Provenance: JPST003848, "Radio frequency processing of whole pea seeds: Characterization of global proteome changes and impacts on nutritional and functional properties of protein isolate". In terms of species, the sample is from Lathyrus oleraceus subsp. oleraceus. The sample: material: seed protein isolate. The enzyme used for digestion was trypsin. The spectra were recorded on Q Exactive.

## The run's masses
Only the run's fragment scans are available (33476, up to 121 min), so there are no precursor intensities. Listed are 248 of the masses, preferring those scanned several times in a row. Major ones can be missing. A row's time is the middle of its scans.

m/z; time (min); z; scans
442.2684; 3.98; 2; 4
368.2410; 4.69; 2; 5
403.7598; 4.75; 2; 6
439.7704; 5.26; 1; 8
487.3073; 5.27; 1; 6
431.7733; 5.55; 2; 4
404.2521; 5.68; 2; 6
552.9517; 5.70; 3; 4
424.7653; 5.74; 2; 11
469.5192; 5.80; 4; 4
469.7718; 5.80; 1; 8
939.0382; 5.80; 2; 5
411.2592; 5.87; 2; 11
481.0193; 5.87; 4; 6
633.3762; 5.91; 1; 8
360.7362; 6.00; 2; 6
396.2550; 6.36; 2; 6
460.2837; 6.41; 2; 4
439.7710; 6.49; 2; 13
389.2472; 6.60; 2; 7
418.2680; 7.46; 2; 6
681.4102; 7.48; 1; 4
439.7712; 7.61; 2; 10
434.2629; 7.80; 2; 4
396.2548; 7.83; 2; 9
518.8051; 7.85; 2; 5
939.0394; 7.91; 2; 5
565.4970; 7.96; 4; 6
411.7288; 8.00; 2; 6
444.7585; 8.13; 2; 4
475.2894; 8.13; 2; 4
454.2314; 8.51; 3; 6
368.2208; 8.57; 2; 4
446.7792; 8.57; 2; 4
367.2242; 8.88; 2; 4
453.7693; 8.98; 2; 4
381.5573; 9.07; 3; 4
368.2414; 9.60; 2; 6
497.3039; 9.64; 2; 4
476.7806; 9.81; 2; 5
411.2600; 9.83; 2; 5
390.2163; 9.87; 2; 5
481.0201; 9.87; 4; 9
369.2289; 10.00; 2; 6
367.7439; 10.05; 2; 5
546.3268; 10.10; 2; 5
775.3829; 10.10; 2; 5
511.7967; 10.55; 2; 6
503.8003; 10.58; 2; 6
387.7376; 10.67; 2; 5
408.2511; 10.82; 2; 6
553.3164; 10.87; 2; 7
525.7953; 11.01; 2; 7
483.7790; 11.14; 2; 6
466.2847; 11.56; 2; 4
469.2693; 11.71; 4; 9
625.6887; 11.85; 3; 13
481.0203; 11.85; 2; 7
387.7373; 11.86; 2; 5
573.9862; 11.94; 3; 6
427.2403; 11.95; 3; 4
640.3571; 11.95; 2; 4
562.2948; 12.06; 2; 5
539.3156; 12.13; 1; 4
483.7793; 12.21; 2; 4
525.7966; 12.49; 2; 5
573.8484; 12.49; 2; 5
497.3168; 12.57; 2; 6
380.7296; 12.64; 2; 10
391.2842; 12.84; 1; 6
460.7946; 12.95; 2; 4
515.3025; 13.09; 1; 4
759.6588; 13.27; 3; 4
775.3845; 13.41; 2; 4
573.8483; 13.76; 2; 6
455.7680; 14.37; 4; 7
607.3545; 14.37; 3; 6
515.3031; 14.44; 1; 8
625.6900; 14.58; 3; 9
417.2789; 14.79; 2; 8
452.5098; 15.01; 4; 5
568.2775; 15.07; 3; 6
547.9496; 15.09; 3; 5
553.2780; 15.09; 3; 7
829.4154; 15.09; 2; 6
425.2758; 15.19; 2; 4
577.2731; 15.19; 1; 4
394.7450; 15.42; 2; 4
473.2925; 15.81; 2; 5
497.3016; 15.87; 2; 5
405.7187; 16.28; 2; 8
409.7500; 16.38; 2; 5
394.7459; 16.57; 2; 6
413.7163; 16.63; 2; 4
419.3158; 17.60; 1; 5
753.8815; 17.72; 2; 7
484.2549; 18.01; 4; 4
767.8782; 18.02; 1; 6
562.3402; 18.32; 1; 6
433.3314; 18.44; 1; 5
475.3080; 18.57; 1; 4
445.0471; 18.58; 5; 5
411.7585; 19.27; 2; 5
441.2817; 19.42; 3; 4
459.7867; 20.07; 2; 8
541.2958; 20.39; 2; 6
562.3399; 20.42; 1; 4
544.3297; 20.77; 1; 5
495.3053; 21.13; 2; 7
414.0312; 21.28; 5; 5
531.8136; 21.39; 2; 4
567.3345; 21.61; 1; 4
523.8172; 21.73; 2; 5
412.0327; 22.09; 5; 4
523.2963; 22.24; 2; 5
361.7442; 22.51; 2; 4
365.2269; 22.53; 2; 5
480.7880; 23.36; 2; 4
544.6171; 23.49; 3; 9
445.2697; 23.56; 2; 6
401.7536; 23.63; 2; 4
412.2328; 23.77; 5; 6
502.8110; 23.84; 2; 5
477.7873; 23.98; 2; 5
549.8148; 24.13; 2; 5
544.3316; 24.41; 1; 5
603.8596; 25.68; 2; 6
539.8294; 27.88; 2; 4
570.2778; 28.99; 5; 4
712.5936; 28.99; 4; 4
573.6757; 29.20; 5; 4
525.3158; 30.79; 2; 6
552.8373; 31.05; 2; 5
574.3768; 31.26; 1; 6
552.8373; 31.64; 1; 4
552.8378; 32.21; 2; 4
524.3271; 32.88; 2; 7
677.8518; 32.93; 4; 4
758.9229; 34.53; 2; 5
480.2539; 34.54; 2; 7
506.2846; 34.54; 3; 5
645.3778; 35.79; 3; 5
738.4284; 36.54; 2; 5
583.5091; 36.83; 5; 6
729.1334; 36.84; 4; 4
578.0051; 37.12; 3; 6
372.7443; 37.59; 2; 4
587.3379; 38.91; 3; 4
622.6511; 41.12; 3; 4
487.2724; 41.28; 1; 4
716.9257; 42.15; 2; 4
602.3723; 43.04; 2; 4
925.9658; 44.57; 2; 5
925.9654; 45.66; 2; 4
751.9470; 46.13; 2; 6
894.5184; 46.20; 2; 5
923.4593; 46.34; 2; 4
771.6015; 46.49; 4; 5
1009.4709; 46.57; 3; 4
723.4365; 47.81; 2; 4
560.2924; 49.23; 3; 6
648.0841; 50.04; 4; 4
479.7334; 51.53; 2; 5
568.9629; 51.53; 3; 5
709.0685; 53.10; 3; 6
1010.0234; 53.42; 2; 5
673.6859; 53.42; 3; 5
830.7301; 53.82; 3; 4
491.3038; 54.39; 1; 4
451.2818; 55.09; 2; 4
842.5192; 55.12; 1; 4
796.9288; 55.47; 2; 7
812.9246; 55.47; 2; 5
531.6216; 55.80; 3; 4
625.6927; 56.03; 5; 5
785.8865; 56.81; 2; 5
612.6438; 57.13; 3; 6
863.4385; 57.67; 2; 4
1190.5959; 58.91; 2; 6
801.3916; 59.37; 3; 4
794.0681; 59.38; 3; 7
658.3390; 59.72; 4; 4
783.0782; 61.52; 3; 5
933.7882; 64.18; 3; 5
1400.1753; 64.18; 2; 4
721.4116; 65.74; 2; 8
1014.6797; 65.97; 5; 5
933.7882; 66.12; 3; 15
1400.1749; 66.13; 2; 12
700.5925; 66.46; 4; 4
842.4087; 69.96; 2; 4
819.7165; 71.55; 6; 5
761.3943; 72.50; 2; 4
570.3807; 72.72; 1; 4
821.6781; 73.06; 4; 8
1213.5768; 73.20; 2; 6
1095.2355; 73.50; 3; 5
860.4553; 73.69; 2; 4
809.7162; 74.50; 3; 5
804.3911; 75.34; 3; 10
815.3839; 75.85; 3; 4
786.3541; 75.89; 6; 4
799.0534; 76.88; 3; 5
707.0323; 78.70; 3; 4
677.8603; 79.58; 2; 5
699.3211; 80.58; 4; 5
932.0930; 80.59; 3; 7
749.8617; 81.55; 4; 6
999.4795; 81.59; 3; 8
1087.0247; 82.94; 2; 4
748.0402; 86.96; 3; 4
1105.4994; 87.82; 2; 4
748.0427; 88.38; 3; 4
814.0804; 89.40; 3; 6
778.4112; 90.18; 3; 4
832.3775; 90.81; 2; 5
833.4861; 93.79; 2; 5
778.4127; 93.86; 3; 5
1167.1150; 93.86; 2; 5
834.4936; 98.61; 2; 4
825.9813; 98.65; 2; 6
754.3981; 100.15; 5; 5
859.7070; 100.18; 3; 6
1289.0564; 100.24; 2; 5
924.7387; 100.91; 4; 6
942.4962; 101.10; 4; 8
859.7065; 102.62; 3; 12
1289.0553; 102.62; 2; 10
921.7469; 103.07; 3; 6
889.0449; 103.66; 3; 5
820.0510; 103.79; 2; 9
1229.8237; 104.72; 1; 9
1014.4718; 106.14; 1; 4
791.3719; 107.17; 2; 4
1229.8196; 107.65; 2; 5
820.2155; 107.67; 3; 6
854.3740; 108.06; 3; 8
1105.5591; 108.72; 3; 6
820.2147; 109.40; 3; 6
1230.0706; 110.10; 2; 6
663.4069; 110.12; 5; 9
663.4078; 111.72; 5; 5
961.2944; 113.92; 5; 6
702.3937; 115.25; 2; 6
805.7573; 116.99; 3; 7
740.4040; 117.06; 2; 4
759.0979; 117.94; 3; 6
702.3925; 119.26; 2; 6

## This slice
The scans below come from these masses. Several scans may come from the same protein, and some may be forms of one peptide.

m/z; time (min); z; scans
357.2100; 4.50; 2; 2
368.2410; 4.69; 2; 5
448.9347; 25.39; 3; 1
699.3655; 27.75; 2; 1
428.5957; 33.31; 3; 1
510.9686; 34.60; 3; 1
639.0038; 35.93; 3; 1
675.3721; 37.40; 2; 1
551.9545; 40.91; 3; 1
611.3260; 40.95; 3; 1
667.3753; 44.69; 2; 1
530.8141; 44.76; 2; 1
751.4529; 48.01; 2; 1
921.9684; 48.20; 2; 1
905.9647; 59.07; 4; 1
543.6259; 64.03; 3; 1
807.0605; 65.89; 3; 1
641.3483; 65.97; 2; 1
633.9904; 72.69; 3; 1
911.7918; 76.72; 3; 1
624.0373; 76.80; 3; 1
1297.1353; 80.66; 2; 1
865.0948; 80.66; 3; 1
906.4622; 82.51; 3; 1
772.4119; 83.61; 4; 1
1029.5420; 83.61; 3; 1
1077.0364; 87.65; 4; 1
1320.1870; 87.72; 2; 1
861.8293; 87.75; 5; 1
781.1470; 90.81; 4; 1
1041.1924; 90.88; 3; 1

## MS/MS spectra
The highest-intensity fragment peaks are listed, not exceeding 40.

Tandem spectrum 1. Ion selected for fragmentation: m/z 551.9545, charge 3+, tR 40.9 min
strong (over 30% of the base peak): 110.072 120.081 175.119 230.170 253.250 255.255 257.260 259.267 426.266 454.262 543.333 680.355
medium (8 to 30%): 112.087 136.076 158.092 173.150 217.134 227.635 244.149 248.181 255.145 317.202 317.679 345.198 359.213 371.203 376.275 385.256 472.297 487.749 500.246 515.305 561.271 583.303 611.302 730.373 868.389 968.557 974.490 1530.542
Rank 1: [TMT6plex]-SHEPPFTEDLPR
ID confidence: 99%
Competing matches: none
Protein: Mitochondrial peripheral inner membrane protein (KIW84_051391, A0A9D4WPD0)
Assignments: 230.170 cleaved tag | 680.355 b4 | 120.081 F immonium | 426.266 a2 | 110.072 H immonium | 454.262 b2 | 175.119 y1 | 385.256 y3 | 317.202 b1 | 583.303 b3 | 974.490 y8 | 255.145 y2-NH3 | 730.373 y6 | 227.635 b2++ | 487.749 y8++ | 158.092 y1-NH3 | 112.087 R-NH3 immonium

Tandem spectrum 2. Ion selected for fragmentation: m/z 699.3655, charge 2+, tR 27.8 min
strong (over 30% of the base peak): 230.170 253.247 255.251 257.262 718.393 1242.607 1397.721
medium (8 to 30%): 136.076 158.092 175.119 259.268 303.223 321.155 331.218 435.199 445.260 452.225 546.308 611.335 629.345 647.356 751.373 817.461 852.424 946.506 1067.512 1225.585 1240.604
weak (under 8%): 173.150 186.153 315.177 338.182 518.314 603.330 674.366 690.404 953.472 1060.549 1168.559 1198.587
Rank 1: [TMT6plex]-TNTTAVENYR
ID confidence: 99%
Competing matches: none
Protein: Pyruvate decarboxylase 1 (PDC1, P51850)
Assignments: 1397.721 precursor | 718.393 b5 | 230.170 cleaved tag | 175.119 y1 | 647.356 b4 | 1067.512 y9 | 817.461 b6 | 452.225 y3 | 136.076 Y immonium | 946.506 b7 | 331.218 b1 | 321.155 y2-NH3 | 751.373 y6 | 629.345 b4-H2O | 303.223 a1 | 852.424 y7 | 158.092 y1-NH3 | 435.199 y3-NH3 | 546.308 b3 | 445.260 b2 | 518.314 a3 | 1060.549 b8 | 953.472 y8 | 338.182 y2

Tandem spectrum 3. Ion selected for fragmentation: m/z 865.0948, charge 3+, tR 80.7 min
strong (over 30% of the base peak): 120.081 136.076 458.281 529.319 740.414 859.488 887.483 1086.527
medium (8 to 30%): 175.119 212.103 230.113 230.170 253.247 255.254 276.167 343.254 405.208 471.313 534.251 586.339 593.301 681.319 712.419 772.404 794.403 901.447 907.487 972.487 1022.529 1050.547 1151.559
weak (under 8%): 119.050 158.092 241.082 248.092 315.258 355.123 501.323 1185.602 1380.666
Rank 1: [TMT6plex]-LDAPNFYYTQEDILFEETR
ID confidence: 99%
Competing matches: none
Protein: Mitochondrial peripheral inner membrane protein (KIW84_051391, A0A9D4WPD0)
Assignments: 740.414 b5 | 136.076 Y immonium | 120.081 F immonium | 887.483 b6 | 458.281 b2 | 529.319 b3 | 859.488 a6 | 276.167 y2 | 794.403 y6 | 681.319 y5 | 175.119 y1 | 907.487 y7 | 1050.547 b7 | 712.419 a5 | 230.170 cleaved tag | 343.254 b1 | 1151.559 y9 | 212.103 PN internal | 534.251 y4 | 230.113 TQ internal | 405.208 y3 | 158.092 y1-NH3 | 315.258 a1 | 1380.666 y11 | 501.323 a3

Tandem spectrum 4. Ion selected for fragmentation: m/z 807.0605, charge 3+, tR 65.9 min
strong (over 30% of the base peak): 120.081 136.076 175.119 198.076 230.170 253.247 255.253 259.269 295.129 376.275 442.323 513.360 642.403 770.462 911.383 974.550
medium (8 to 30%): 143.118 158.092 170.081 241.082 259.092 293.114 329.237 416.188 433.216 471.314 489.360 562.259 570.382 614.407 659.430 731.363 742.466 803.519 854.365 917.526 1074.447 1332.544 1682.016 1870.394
Rank 1: [TMT6plex]-VLAEQFGIEEYGYEENGSR
ID confidence: 99%
Competing matches: none
Protein: Mitochondrial peripheral inner membrane protein (KIW84_051391, A0A9D4WPD0)
Assignments: 770.462 b5 | 230.170 cleaved tag | 974.550 b7 | 120.081 F immonium | 642.403 b4 | 136.076 Y immonium | 513.360 b3 | 911.383 y8 | 175.119 y1 | 442.323 b2 | 329.237 b1 | 562.259 y5 | 917.526 b6 | 1074.447 y9 | 742.466 a5 | 1332.544 y11 | 259.092 EE internal | 158.092 y1-NH3 | 433.216 y4 | 614.407 a4 | 241.082 EE-H2O internal | 854.365 y7 | 293.114 EY internal | 416.188 y4-NH3

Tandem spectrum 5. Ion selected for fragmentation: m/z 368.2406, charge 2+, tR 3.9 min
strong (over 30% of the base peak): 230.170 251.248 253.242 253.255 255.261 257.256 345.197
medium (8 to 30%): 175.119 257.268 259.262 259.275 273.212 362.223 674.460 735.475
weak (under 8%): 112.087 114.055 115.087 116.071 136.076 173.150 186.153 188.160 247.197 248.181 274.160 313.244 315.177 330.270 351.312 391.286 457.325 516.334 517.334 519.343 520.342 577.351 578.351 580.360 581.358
Rank 1: no reliable match

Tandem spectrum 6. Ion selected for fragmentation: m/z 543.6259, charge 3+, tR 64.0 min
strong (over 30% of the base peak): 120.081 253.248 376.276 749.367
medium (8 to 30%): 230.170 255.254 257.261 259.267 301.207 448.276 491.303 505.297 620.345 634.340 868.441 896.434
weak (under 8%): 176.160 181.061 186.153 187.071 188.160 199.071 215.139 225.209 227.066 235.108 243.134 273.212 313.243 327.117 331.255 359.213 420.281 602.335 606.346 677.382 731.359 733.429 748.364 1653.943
Rank 1: [TMT6plex]-AFGEDFLEDK[TMT6plex]
ID confidence: 99%
Competing matches: none
Protein: Protein disulfide-isomerase (KIW84_057702, A0A9D4X3V5)
Assignments: 749.367 b5 | 120.081 F immonium | 376.276 y1 | 620.345 y3 | 230.170 cleaved tag | 491.303 y2 | 301.207 b1 | 634.340 b4 | 505.297 b3 | 448.276 b2 | 896.434 b6 | 868.441 a6 | 602.335 y3-H2O | 606.346 a4 | 273.212 a1 | 420.281 a2 | 733.429 y4 | 215.139 LE-CO internal | 187.071 GE internal | 731.359 b5-H2O | 243.134 LE internal

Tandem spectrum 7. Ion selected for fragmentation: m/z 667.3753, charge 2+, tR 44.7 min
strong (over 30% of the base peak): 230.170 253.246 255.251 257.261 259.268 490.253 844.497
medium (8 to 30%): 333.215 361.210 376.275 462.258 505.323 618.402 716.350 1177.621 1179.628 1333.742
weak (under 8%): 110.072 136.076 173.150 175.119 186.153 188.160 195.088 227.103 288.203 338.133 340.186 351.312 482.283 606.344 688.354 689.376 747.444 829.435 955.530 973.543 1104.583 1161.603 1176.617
Rank 1: [TMT6plex]-MEPELEK[TMT6plex]
ID confidence: 99%
Competing matches: none
Protein: Formate dehydrogenase, mitochondrial (KIW84_011478, A0A9D5BF11)
Assignments: 230.170 cleaved tag | 844.497 y5 | 490.253 b2 | 1333.742 precursor | 361.210 b1 | 376.275 y1 | 462.258 a2 | 333.215 a1 | 716.350 b4 | 618.402 y3 | 505.323 y2 | 829.435 b5 | 688.354 a4 | 973.543 y6 | 747.444 y4 | 955.530 y6-H2O | 340.186 PEL internal

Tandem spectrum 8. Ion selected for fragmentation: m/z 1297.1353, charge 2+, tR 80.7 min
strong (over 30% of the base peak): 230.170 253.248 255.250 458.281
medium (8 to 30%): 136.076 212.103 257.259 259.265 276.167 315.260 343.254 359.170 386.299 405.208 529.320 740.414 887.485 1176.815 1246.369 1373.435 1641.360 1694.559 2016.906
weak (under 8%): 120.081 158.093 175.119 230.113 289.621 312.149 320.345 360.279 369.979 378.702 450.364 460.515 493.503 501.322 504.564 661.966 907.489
Same neutral mass as scan 3, at another charge and at about the same time. Shared peaks include scan 3's b2, b3, b5, b6, y1, y2, y3 and y7.
Rank 1: [TMT6plex]-LDAPNFYYTQEDILFEETR
ID confidence: 99%
Competing matches: none
Protein: Mitochondrial peripheral inner membrane protein (KIW84_051391, A0A9D4WPD0)
Assignments: 458.281 b2 | 230.170 cleaved tag | 529.320 b3 | 276.167 y2 | 343.254 b1 | 740.414 b5 | 212.103 PN internal | 359.170 PNF internal | 315.260 a1 | 136.076 Y immonium | 405.208 y3 | 887.485 b6 | 907.489 y7 | 175.119 y1 | 158.093 y1-NH3 | 120.081 F immonium | 501.322 a3 | 230.113 TQ internal

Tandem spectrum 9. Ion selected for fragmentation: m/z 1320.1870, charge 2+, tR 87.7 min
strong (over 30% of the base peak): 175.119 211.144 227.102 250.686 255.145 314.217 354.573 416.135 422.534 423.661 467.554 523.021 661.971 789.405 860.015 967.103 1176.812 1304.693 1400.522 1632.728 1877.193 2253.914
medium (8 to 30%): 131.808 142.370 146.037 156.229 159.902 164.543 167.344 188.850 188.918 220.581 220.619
Rank 1: none found

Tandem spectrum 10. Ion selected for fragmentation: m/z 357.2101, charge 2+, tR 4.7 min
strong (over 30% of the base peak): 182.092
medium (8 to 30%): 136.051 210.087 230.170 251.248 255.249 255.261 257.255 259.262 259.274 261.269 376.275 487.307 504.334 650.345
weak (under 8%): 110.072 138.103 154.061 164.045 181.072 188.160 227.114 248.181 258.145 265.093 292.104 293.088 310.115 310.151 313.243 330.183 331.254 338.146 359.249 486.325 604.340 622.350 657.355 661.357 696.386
Rank 1: unidentified

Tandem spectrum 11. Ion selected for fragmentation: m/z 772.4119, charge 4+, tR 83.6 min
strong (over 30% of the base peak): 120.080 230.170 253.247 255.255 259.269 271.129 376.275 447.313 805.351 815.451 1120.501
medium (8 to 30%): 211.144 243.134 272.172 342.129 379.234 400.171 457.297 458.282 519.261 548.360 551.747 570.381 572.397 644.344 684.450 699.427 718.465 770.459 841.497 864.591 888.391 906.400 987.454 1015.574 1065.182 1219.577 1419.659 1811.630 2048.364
Rank 1: [TMT6plex]-SSDNGDTVDVVVPPLAESIEDGTLAK[TMT6plex]
ID confidence: 90%
Competing matches: none
Protein: dihydrolipoyllysine-residue succinyltransferase (KIW84_020321, A0A9D4Y522)
Assignments: 447.313 y2 | 376.275 y1 | 805.351 b6 | 1120.501 b9 | 230.170 cleaved tag | 987.454 b8-H2O | 888.391 b7-H2O | 906.400 b7 | 379.234 PPLA internal | 519.261 b3 | 718.465 y5

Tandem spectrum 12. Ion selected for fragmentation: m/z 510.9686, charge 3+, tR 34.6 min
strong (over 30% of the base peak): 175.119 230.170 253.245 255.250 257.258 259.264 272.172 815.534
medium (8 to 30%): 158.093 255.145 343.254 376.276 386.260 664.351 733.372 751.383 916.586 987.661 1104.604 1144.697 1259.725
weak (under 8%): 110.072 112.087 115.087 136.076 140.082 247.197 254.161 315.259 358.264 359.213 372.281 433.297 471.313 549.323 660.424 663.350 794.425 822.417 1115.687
Rank 1: [TMT6plex]-IK[TMT6plex]DTVEDPR
ID confidence: 99%
Competing matches: none
Protein: dihydrolipoyllysine-residue succinyltransferase (KIW84_020321, A0A9D4Y522)
Assignments: 272.172 y2 | 175.119 y1 | 815.534 b3 | 230.170 cleaved tag | 1259.725 b7 | 916.586 b4 | 255.145 y2-NH3 | 343.254 b1 | 158.093 y1-NH3 | 1144.697 b6 | 315.259 a1 | 254.161 y2-H2O | 112.087 R-NH3 immonium

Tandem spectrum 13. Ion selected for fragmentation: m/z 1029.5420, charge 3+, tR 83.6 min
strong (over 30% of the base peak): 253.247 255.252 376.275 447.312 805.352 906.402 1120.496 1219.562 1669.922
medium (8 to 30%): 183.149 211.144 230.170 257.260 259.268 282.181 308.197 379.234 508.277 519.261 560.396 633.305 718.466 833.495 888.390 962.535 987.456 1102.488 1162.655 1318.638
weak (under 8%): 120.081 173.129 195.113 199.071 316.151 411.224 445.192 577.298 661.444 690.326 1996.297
The same neutral mass as scan 11, at another charge and at about the same time. The peaks in common include that scan's b3, b6, b7, b9, y1, y2 and y5.
Rank 1: [TMT6plex]-SSDNGDTVDVVVPPLAESIEDGTLAK[TMT6plex]
ID confidence: 99%
Competing matches: none
Protein: dihydrolipoyllysine-residue succinyltransferase (KIW84_020321, A0A9D4Y522)
Assignments: 1120.496 b9 | 805.352 b6 | 906.402 b7 | 1669.922 y14 | 447.312 y2 | 376.275 y1 | 1219.562 b10 | 718.466 y5 | 230.170 cleaved tag | 1102.488 b9-H2O | 519.261 b3 | 1318.638 b11 | 987.456 b8-H2O | 888.390 b7-H2O | 379.234 PPLA internal | 560.396 y3 | 1162.655 y9 | 833.495 y6 | 962.535 y7 | 308.197 PPL internal | 508.277 PPLAE internal | 211.144 PL internal | 282.181 PLA internal | 183.149 PL-CO internal | 633.305 b4 | 445.192 SIED internal | 690.326 b5 | 316.151 DTV internal | 195.113 PP internal | 661.444 y4 | 411.224 PLAE internal

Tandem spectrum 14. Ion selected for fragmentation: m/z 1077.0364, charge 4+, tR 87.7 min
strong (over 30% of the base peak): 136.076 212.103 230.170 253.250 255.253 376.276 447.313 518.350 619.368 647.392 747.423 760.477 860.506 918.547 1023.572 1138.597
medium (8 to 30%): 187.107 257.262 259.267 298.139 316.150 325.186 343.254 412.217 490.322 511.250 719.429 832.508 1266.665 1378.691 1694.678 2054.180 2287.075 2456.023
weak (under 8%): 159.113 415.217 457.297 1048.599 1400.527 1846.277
Rank 1: [TMT6plex]-LFEQIYDQTDGGDGYVSVEVSPNLADDTEGTIEAAK[TMT6plex]
ID confidence: 90%
Competing matches: none
Protein: Transaldolase (KIW84_036279, A0A9D5B6T3)
Assignments: 747.423 b4 | 860.506 b5 | 647.392 y4 | 518.350 y3 | 447.313 y2 | 376.276 y1 | 1138.597 b7 | 212.103 PN internal | 918.547 y7 | 136.076 Y immonium | 1023.572 b6 | 760.477 y5 | 230.170 cleaved tag | 619.368 b3 | 325.186 PNL internal | 1266.665 b8 | 343.254 b1 | 316.150 SVE internal | 187.107 VS internal | 719.429 a4 | 298.139 SVE-H2O internal | 832.508 a5 | 490.322 b2 | 511.250 PNLAD internal | 1378.691 y11 | 412.217 SPNL internal | 159.113 VS-CO internal | 415.217 VSVE internal

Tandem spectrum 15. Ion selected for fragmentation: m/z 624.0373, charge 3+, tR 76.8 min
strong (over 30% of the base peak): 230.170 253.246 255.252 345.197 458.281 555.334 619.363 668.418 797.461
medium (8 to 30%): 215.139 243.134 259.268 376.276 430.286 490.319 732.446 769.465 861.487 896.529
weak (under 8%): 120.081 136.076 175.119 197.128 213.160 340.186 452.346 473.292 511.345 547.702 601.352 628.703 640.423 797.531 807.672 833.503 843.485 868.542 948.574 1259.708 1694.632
Rank 1: [TMT6plex]-DIPIEVLELENK[TMT6plex]
ID confidence: 99%
Competing matches: none
Protein: Eukaryotic translation initiation factor 3 subunit B (KIW84_051174, A0A9D4WLU4)
Assignments: 797.461 b5 | 458.281 b2 | 668.418 b4 | 230.170 cleaved tag | 555.334 b3 | 345.197 b1 | 619.363 y3 | 896.529 b6 | 490.319 y2 | 376.276 y1 | 732.446 y4 | 243.134 IE internal | 430.286 a2 | 861.487 y5 | 215.139 IE-CO internal | 769.465 a5 | 640.423 a4 | 473.292 y2-NH3 | 601.352 y3-H2O | 843.485 y5-H2O | 340.186 PIE internal | 213.160 VL internal

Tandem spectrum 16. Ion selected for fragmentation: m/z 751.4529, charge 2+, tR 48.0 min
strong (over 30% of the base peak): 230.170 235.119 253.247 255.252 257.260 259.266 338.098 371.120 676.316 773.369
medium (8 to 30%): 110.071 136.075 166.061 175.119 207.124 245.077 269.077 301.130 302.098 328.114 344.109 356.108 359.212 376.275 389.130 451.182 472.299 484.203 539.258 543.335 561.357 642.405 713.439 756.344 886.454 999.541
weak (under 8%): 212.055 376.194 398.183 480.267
Rank 1: [TMT6plex]-ELAVAVEGQK[TMT6plex]
ID confidence: 90%
Competing matches: none
Protein: Valine--tRNA ligase, mitochondrial (KIW84_065453, A0A9D4WEE0)
Assignments: 230.170 cleaved tag | 543.335 b3 | 376.275 y1 | 642.405 b4 | 472.299 b2 | 359.212 b1 | 713.439 b5 | 561.357 y3

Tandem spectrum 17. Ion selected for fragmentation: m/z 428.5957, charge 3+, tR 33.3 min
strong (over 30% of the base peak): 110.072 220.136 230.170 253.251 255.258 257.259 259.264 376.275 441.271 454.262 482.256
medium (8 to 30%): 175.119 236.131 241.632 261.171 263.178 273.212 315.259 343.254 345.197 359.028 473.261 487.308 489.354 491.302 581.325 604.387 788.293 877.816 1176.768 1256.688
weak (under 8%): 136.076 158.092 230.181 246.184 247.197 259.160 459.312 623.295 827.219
Rank 1: [TMT6plex]-DHVVIDK[TMT6plex]
ID confidence: 85%
Competing matches: none
Protein: GDP-mannose 4,6-dehydratase (KIW84_024501, A0A9D4YLQ8)
Assignments: 230.170 cleaved tag | 482.256 b2 | 454.262 a2 | 110.072 H immonium | 376.275 y1 | 345.197 b1 | 491.302 y2 | 604.387 y3 | 581.325 b3 | 241.632 b2++

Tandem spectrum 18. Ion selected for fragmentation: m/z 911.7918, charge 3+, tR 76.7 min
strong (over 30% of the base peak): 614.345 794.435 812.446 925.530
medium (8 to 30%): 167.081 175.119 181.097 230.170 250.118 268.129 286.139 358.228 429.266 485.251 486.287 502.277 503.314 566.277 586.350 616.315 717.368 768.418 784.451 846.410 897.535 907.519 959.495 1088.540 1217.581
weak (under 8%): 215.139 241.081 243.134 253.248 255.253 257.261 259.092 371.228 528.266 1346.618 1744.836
Rank 1: [TMT6plex]-QAGQPTIPSTIEEELETNPFM[Oxidation]R
ID confidence: 90%
Competing matches: none
Protein: hydroxyacylglutathione hydrolase (KIW84_021973, A0A9D5B4P6)
Assignments: 614.345 b4 | 812.446 b6 | 794.435 b6-H2O | 925.530 b7 | 486.287 b3 | 502.277 y4-CH4SO | 268.129 PST-H2O internal | 586.350 a4 | 717.368 y6-CH4SO | 358.228 b1 | 897.535 a7 | 846.410 y7-CH4SO | 429.266 b2 | 959.495 y8-CH4SO | 616.315 y5-CH4SO | 784.451 a6 | 175.119 y1 | 230.170 cleaved tag | 286.139 PST internal | 1088.540 y9-CH4SO | 1217.581 y10-CH4SO | 907.519 b7-H2O | 566.277 y4 | 259.092 EE internal | 1744.836 y15-CH4SO | 215.139 TI internal | 1346.618 y11-CH4SO | 241.081 EE-H2O internal | 243.134 IE internal | 528.266 PSTIE internal

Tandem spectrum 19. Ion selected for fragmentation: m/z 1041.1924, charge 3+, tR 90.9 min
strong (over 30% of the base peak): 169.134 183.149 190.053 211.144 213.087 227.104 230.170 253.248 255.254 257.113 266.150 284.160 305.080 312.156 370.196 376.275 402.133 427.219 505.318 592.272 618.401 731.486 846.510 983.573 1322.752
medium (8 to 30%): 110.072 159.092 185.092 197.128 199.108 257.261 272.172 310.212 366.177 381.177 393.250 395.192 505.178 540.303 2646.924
Rank 1: [Acetyl]-M[Oxidation]DPVSEWGNTPLVTVDPEIHDLIEK[TMT6plex]
ID confidence: 90%
Competing matches: none
Protein: Serine hydroxymethyltransferase (KIW84_052968, A0A9D4WP21)
Assignments: 1322.752 y9 | 505.318 y2 | 284.160 PVS internal | 983.573 y6 | 731.486 y4 | 190.053 b1 | 305.080 b2 | 402.133 b3 | 376.275 y1 | 846.510 y5 | 592.272 PEIHD internal | 312.156 DPV internal | 230.170 cleaved tag | 618.401 y3 | 266.150 PVS-H2O internal | 366.177 IHD internal | 159.092 W immonium | 110.072 H immonium | 310.212 PLV internal

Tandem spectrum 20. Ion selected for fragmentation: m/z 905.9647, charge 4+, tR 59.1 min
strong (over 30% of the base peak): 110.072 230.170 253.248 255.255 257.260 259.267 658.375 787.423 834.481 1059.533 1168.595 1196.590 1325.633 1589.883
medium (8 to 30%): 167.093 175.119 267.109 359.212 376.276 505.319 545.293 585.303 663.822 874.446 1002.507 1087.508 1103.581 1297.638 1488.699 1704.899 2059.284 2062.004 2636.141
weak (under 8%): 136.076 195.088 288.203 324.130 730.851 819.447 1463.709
Rank 1: [TMT6plex]-EWLESQGHEYIVTDDK[TMT6plex]EGPN[Deamidated]SELEK[TMT6plex]
ID confidence: 95%
Competing matches: none
Protein: Formate dehydrogenase, mitochondrial (KIW84_011478, A0A9D5BF11)
Assignments: 110.072 H immonium | 1325.633 b9 | 1059.533 b7 | 230.170 cleaved tag | 1196.590 b8 | 787.423 b4 | 1168.595 a8 | 834.481 y5 | 1589.883 y10 | 658.375 b3 | 1297.638 a9 | 1002.507 b6 | 359.212 b1 | 376.276 y1 | 1704.899 y11 | 1488.699 b10 | 545.293 b2 | 167.093 GH-CO internal | 505.319 y2 | 267.109 HE internal | 1103.581 y8 | 874.446 b5 | 195.088 GH internal | 136.076 Y immonium | 324.130 GHE internal

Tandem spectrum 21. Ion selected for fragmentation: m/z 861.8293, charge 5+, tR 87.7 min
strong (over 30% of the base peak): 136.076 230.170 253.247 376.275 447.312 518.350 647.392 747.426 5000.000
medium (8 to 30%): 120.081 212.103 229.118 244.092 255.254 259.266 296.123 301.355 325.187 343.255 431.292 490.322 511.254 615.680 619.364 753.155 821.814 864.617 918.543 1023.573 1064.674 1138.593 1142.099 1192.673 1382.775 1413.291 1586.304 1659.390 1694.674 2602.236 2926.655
The same neutral mass as scan 14, at another charge and at about the same time. Shared peaks include that scan's b4, b6, b7, y1, y2, y3, y4 and y7.
Rank 1: [TMT6plex]-LFEQIYDQTDGGDGYVSVEVSPNLADDTEGTIEAAK[TMT6plex]
ID confidence: 90%
Competing matches: none
Protein: Transaldolase (KIW84_036279, A0A9D5B6T3)
Assignments: 747.426 b4 | 376.275 y1 | 136.076 Y immonium | 647.392 y4 | 447.312 y2 | 230.170 cleaved tag | 518.350 y3 | 212.103 PN internal | 1023.573 b6 | 1138.593 b7 | 490.322 b2 | 511.254 PNLAD internal | 918.543 y7 | 619.364 b3 | 120.081 F immonium | 325.187 PNL internal | 343.255 b1 | 229.118 VE internal | 244.092 DQ internal

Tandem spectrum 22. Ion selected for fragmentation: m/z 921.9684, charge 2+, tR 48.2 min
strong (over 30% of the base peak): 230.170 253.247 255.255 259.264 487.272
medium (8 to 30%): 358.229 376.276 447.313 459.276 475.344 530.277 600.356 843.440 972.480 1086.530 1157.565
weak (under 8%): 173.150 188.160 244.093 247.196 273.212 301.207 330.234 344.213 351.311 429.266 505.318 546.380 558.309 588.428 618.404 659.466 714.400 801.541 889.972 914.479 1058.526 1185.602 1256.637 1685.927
Rank 1: [TMT6plex]-NADTM[Oxidation]NFADIEK[TMT6plex]
ID confidence: 90%
Competing matches: none
Protein: dihydrolipoyllysine-residue succinyltransferase (KIW84_020321, A0A9D4Y522)
Assignments: 230.170 cleaved tag | 376.276 y1 | 530.277 b3 | 344.213 b1 | 618.404 y3 | 505.318 y2 | 889.972 precursor-CH4SO++

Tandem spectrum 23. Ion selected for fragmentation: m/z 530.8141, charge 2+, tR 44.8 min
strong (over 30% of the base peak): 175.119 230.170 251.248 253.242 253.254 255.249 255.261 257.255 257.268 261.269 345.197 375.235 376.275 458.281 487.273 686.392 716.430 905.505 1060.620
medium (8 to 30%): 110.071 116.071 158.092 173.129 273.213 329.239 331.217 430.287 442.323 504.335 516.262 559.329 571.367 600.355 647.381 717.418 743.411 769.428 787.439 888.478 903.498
Rank 1: [TMT6plex]-DLIDTVR
ID confidence: 50%
Competing matches: [TMT6plex]-DLLDTVR [50%]
The I/L forms fit the peaks equally well.
Protein: Protein NO VEIN C-terminal domain-containing protein (KIW84_071893, A0A9D4VJH1)
Assignments for the leading candidate: 175.119 y1 | 686.392 b4 | 230.170 cleaved tag | 375.235 y3 | 1060.620 precursor | 458.281 b2 | 345.197 b1 | 716.430 y6 | 571.367 b3 | 787.439 b5 | 430.287 a2 | 158.092 y1-NH3 | 769.428 b5-H2O

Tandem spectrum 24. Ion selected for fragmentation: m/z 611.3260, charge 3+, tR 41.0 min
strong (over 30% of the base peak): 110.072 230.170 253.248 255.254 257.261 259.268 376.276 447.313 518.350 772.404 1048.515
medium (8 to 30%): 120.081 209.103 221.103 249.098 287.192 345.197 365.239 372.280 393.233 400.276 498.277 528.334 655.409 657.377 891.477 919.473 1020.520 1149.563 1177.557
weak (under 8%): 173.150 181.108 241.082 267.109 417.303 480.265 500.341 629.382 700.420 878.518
Rank 1: [TMT6plex]-GLQEDFEEHAAK[TMT6plex]
ID confidence: 99%
Competing matches: none
Protein: ACB domain-containing protein (KIW84_024132, A0A9D4YET4)
Assignments: 772.404 b5 | 110.072 H immonium | 518.350 y3 | 230.170 cleaved tag | 447.313 y2 | 376.276 y1 | 1048.515 b7 | 528.334 b3 | 655.409 y4 | 120.081 F immonium | 1177.557 b8 | 400.276 b2 | 919.473 b6 | 657.377 b4 | 1149.563 a8 | 287.192 b1 | 1020.520 a7 | 249.098 EH-H2O internal | 372.280 a2 | 891.477 a6 | 209.103 HA internal | 267.109 EH internal | 500.341 a3 | 629.382 a4 | 181.108 HA-CO internal

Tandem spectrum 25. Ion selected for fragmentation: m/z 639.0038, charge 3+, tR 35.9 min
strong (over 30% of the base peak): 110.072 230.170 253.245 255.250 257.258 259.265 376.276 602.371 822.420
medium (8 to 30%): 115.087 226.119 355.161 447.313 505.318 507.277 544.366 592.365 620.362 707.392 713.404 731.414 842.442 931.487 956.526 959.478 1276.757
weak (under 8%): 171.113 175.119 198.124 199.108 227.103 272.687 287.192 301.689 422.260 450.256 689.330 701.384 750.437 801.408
Rank 1: [TMT6plex]-GYGLSDHPQEPEK[TMT6plex]
ID confidence: 99%
Competing matches: none
Protein: AB hydrolase-1 domain-containing protein (KIW84_057505, A0A9D4X193)
Assignments: 822.420 b6 | 602.371 y3 | 230.170 cleaved tag | 110.072 H immonium | 376.276 y1 | 226.119 PQ internal | 959.478 b7 | 931.487 a7 | 507.277 b3 | 731.414 y4 | 956.526 y6 | 620.362 b4 | 713.404 y4-H2O | 592.365 a4 | 355.161 PQE internal | 842.442 y5-NH3 | 707.392 b5 | 505.318 y2 | 422.260 a2 | 287.192 b1 | 198.124 PQ-CO internal | 301.689 y3++ | 227.103 EP internal | 199.108 EP-CO internal | 450.256 b2 | 171.113 GL internal

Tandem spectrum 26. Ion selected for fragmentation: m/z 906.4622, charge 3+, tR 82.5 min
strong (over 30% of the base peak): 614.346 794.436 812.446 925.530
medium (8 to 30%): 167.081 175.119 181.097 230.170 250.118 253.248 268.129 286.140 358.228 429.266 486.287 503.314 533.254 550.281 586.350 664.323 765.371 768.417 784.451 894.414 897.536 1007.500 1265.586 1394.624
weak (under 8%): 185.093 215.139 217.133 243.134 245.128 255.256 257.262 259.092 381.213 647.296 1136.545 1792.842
Compared with scan 18, the neutral mass is about 15.99 Da lighter. Recurring here: scan 18's b1, b2, b3, b4, b6, b7 and y1. Moved by the same mass: scan 18's y4 to 550.281.
Rank 1: [TMT6plex]-QAGQPTIPSTIEEELETNPFMR
ID confidence: 99%
Competing matches: none
Protein: hydroxyacylglutathione hydrolase (KIW84_021973, A0A9D5B4P6)
Assignments: 614.346 b4 | 812.446 b6 | 925.530 b7 | 794.436 b6-H2O | 486.287 b3 | 586.350 a4 | 550.281 y4 | 358.228 b1 | 268.129 PST-H2O internal | 765.371 y6 | 894.414 y7 | 429.266 b2 | 897.536 a7 | 1007.500 y8 | 175.119 y1 | 1265.586 y10 | 784.451 a6 | 664.323 y5 | 533.254 y4-NH3 | 167.081 PS-H2O internal | 230.170 cleaved tag | 286.140 PST internal | 1394.624 y11 | 1792.842 y15 | 245.128 PF internal | 243.134 IE internal | 1136.545 y9 | 259.092 EE internal | 647.296 y5-NH3 | 217.133 PF-CO internal | 215.139 TI internal | 185.093 PS internal

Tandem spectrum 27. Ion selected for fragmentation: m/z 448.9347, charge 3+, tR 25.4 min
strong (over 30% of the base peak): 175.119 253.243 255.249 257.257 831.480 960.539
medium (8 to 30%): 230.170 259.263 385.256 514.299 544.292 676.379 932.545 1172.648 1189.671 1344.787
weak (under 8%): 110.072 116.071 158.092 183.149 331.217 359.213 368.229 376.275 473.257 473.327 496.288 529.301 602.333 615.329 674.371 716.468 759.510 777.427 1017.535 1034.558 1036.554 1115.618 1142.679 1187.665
Rank 1: [TMT6plex]-EK[TMT6plex]DEPLR
ID confidence: 99%
Competing matches: none
Protein: Pyruvate decarboxylase 1 (PDC1, P51850)
Assignments: 960.539 b4 | 175.119 y1 | 230.170 cleaved tag | 385.256 y3 | 514.299 y4 | 1344.787 precursor | 932.545 a4 | 368.229 y3-NH3 | 716.468 b2 | 496.288 y4-H2O | 359.213 b1 | 158.092 y1-NH3 | 331.217 a1 | 602.333 K[TMT6plex]DE internal | 529.301 b5++

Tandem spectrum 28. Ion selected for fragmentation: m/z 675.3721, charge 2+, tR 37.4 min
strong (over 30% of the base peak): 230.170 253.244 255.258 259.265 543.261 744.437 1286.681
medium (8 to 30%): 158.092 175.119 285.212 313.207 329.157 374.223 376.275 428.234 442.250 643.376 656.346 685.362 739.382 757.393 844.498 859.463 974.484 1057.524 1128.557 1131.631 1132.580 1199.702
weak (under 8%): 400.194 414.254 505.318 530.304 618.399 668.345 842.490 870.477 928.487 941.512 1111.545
Against scan 7, the neutral mass is about 15.99 Da heavier. Recurring here: that scan's y1, y2, y3 and y5.
Rank 1: [TMT6plex]-M[Oxidation]EPELEK[TMT6plex]
ID confidence: 90%
Competing matches: none
Protein: Formate dehydrogenase, mitochondrial (KIW84_011478, A0A9D5BF11)
Assignments: 230.170 cleaved tag | 643.376 precursor-CH4SO++ | 374.223 y4++ | 844.498 y5 | 442.250 b2-CH4SO | 376.275 y1 | 974.484 b6 | 668.345 b4-CH4SO | 618.399 y3 | 505.318 y2

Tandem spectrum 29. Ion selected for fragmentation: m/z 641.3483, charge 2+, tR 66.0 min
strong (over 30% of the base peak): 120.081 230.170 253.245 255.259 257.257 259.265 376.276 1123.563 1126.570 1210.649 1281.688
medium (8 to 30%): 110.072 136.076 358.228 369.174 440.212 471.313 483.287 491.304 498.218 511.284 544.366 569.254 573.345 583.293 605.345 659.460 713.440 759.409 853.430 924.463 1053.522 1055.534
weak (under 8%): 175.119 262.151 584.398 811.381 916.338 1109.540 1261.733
Rank 1: unidentified

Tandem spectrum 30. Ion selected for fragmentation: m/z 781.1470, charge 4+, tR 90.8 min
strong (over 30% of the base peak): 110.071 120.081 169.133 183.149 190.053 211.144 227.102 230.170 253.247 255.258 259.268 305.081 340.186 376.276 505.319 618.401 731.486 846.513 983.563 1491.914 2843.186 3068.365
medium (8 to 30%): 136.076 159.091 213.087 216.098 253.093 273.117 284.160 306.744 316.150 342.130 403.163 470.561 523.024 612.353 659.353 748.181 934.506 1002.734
The same neutral mass as scan 19, at another charge and at about the same time. The peaks in common include scan 19's b1, b2, y1, y2, y3, y4, y5 and y6.
Rank 1: [Acetyl]-M[Oxidation]DPVSEWGNTPLVTVDPEIHDLIEK[TMT6plex]
ID confidence: 90%
Competing matches: none
Protein: Serine hydroxymethyltransferase (KIW84_052968, A0A9D4WP21)
Assignments: 376.276 y1 | 846.513 y5 | 190.053 b1 | 340.186 PEI internal | 505.319 y2 | 618.401 y3 | 731.486 y4 | 110.071 H immonium | 983.563 y6 | 305.081 b2 | 230.170 cleaved tag | 342.130 DPE internal | 284.160 PVS internal | 316.150 VSE internal | 159.091 W immonium | 403.163 SEW internal | 273.117 GNT internal

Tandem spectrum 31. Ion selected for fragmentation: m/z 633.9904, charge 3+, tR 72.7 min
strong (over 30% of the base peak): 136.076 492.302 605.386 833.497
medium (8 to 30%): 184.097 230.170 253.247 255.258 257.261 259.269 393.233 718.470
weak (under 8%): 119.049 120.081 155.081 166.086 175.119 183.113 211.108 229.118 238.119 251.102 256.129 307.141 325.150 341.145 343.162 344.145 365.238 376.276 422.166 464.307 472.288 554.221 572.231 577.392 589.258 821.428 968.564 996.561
Rank 1: none found

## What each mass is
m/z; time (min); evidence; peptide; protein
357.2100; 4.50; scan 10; unassigned; -
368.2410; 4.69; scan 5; unassigned; -
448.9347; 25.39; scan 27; [TMT6plex]-EK[TMT6plex]DEPLR; PDC1
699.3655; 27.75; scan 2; [TMT6plex]-TNTTAVENYR; PDC1
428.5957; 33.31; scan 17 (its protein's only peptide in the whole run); [TMT6plex]-DHVVIDK[TMT6plex]; GDP-mannose 4,6-dehydratase (A0A9D4YLQ8) (rests on one peptide)
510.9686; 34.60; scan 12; [TMT6plex]-IK[TMT6plex]DTVEDPR; dihydrolipoyllysine-residue succinyltransferase (A0A9D4Y522)
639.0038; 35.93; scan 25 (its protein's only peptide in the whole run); [TMT6plex]-GYGLSDHPQEPEK[TMT6plex]; AB hydrolase-1 domain-containing protein (A0A9D4X193) (rests on one peptide)
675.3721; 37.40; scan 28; [TMT6plex]-M[Oxidation]EPELEK[TMT6plex]; Formate dehydrogenase, mitochondrial (A0A9D5BF11)
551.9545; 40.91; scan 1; [TMT6plex]-SHEPPFTEDLPR; Mitochondrial peripheral inner membrane protein (A0A9D4WPD0)
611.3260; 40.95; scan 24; [TMT6plex]-GLQEDFEEHAAK[TMT6plex]; ACB domain-containing protein (A0A9D4YET4)
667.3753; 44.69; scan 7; [TMT6plex]-MEPELEK[TMT6plex]; Formate dehydrogenase, mitochondrial (A0A9D5BF11)
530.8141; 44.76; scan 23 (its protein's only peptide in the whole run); [TMT6plex]-DLIDTVR (I or L uncertain); Protein NO VEIN C-terminal domain-containing protein (A0A9D4VJH1) (rests on one peptide)
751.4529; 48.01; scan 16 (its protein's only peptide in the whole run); [TMT6plex]-ELAVAVEGQK[TMT6plex]; Valine--tRNA ligase, mitochondrial (A0A9D4WEE0) (rests on one peptide)
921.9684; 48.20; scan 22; [TMT6plex]-NADTM[Oxidation]NFADIEK[TMT6plex]; dihydrolipoyllysine-residue succinyltransferase (A0A9D4Y522)
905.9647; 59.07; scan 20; [TMT6plex]-EWLESQGHEYIVTDDK[TMT6plex]EGPN[Deamidated]SELEK[TMT6plex]; Formate dehydrogenase, mitochondrial (A0A9D5BF11)
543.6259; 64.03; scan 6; [TMT6plex]-AFGEDFLEDK[TMT6plex]; Protein disulfide-isomerase (A0A9D4X3V5)
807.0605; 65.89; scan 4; [TMT6plex]-VLAEQFGIEEYGYEENGSR; Mitochondrial peripheral inner membrane protein (A0A9D4WPD0)
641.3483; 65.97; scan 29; unassigned; -
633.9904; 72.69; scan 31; unassigned; -
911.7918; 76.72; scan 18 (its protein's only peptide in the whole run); [TMT6plex]-QAGQPTIPSTIEEELETNPFM[Oxidation]R; hydroxyacylglutathione hydrolase (A0A9D5B4P6) (rests on one peptide)
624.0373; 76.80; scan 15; [TMT6plex]-DIPIEVLELENK[TMT6plex]; Eukaryotic translation initiation factor 3 subunit B (A0A9D4WLU4)
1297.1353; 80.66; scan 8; [TMT6plex]-LDAPNFYYTQEDILFEETR; Mitochondrial peripheral inner membrane protein (A0A9D4WPD0)
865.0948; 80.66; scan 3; [TMT6plex]-LDAPNFYYTQEDILFEETR; Mitochondrial peripheral inner membrane protein (A0A9D4WPD0)
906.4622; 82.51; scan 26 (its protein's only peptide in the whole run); [TMT6plex]-QAGQPTIPSTIEEELETNPFMR; hydroxyacylglutathione hydrolase (A0A9D5B4P6) (rests on one peptide)
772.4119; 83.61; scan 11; [TMT6plex]-SSDNGDTVDVVVPPLAESIEDGTLAK[TMT6plex]; dihydrolipoyllysine-residue succinyltransferase (A0A9D4Y522)
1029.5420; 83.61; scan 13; [TMT6plex]-SSDNGDTVDVVVPPLAESIEDGTLAK[TMT6plex]; dihydrolipoyllysine-residue succinyltransferase (A0A9D4Y522)
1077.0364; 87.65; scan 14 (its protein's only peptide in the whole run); [TMT6plex]-LFEQIYDQTDGGDGYVSVEVSPNLADDTEGTIEAAK[TMT6plex]; Transaldolase (A0A9D5B6T3) (rests on one peptide)
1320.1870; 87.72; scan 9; unassigned; -
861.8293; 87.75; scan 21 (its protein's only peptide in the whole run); [TMT6plex]-LFEQIYDQTDGGDGYVSVEVSPNLADDTEGTIEAAK[TMT6plex]; Transaldolase (A0A9D5B6T3) (rests on one peptide)
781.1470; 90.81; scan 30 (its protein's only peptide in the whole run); [Acetyl]-M[Oxidation]DPVSEWGNTPLVTVDPEIHDLIEK[TMT6plex]; Serine hydroxymethyltransferase (A0A9D4WP21) (rests on one peptide)
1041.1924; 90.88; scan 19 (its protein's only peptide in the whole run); [Acetyl]-M[Oxidation]DPVSEWGNTPLVTVDPEIHDLIEK[TMT6plex]; Serine hydroxymethyltransferase (A0A9D4WP21) (rests on one peptide)

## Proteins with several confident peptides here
- Scans 1, 3, 4 and 8: 3 peptides of Mitochondrial peripheral inner membrane protein (KIW84_051391, A0A9D4WPD0). These scans cover residues 161-191 and 290-308 of its 392 residues.
- Scans 2 and 27: 2 peptides of Pyruvate decarboxylase 1 (PDC1, P51850). These scans cover residues 368-377 and 390-396 of its 593 residues.
- Scans 7, 20 and 28: 2 peptides of Formate dehydrogenase, mitochondrial (KIW84_011478, A0A9D5BF11). These scans cover residues 59-83 and 223-229 of its 376 residues.
- Scans 11, 12, 13 and 22: 3 peptides of dihydrolipoyllysine-residue succinyltransferase (KIW84_020321, A0A9D4Y522). These scans cover residues 83-108, 339-350 and 444-452 of its 458 residues.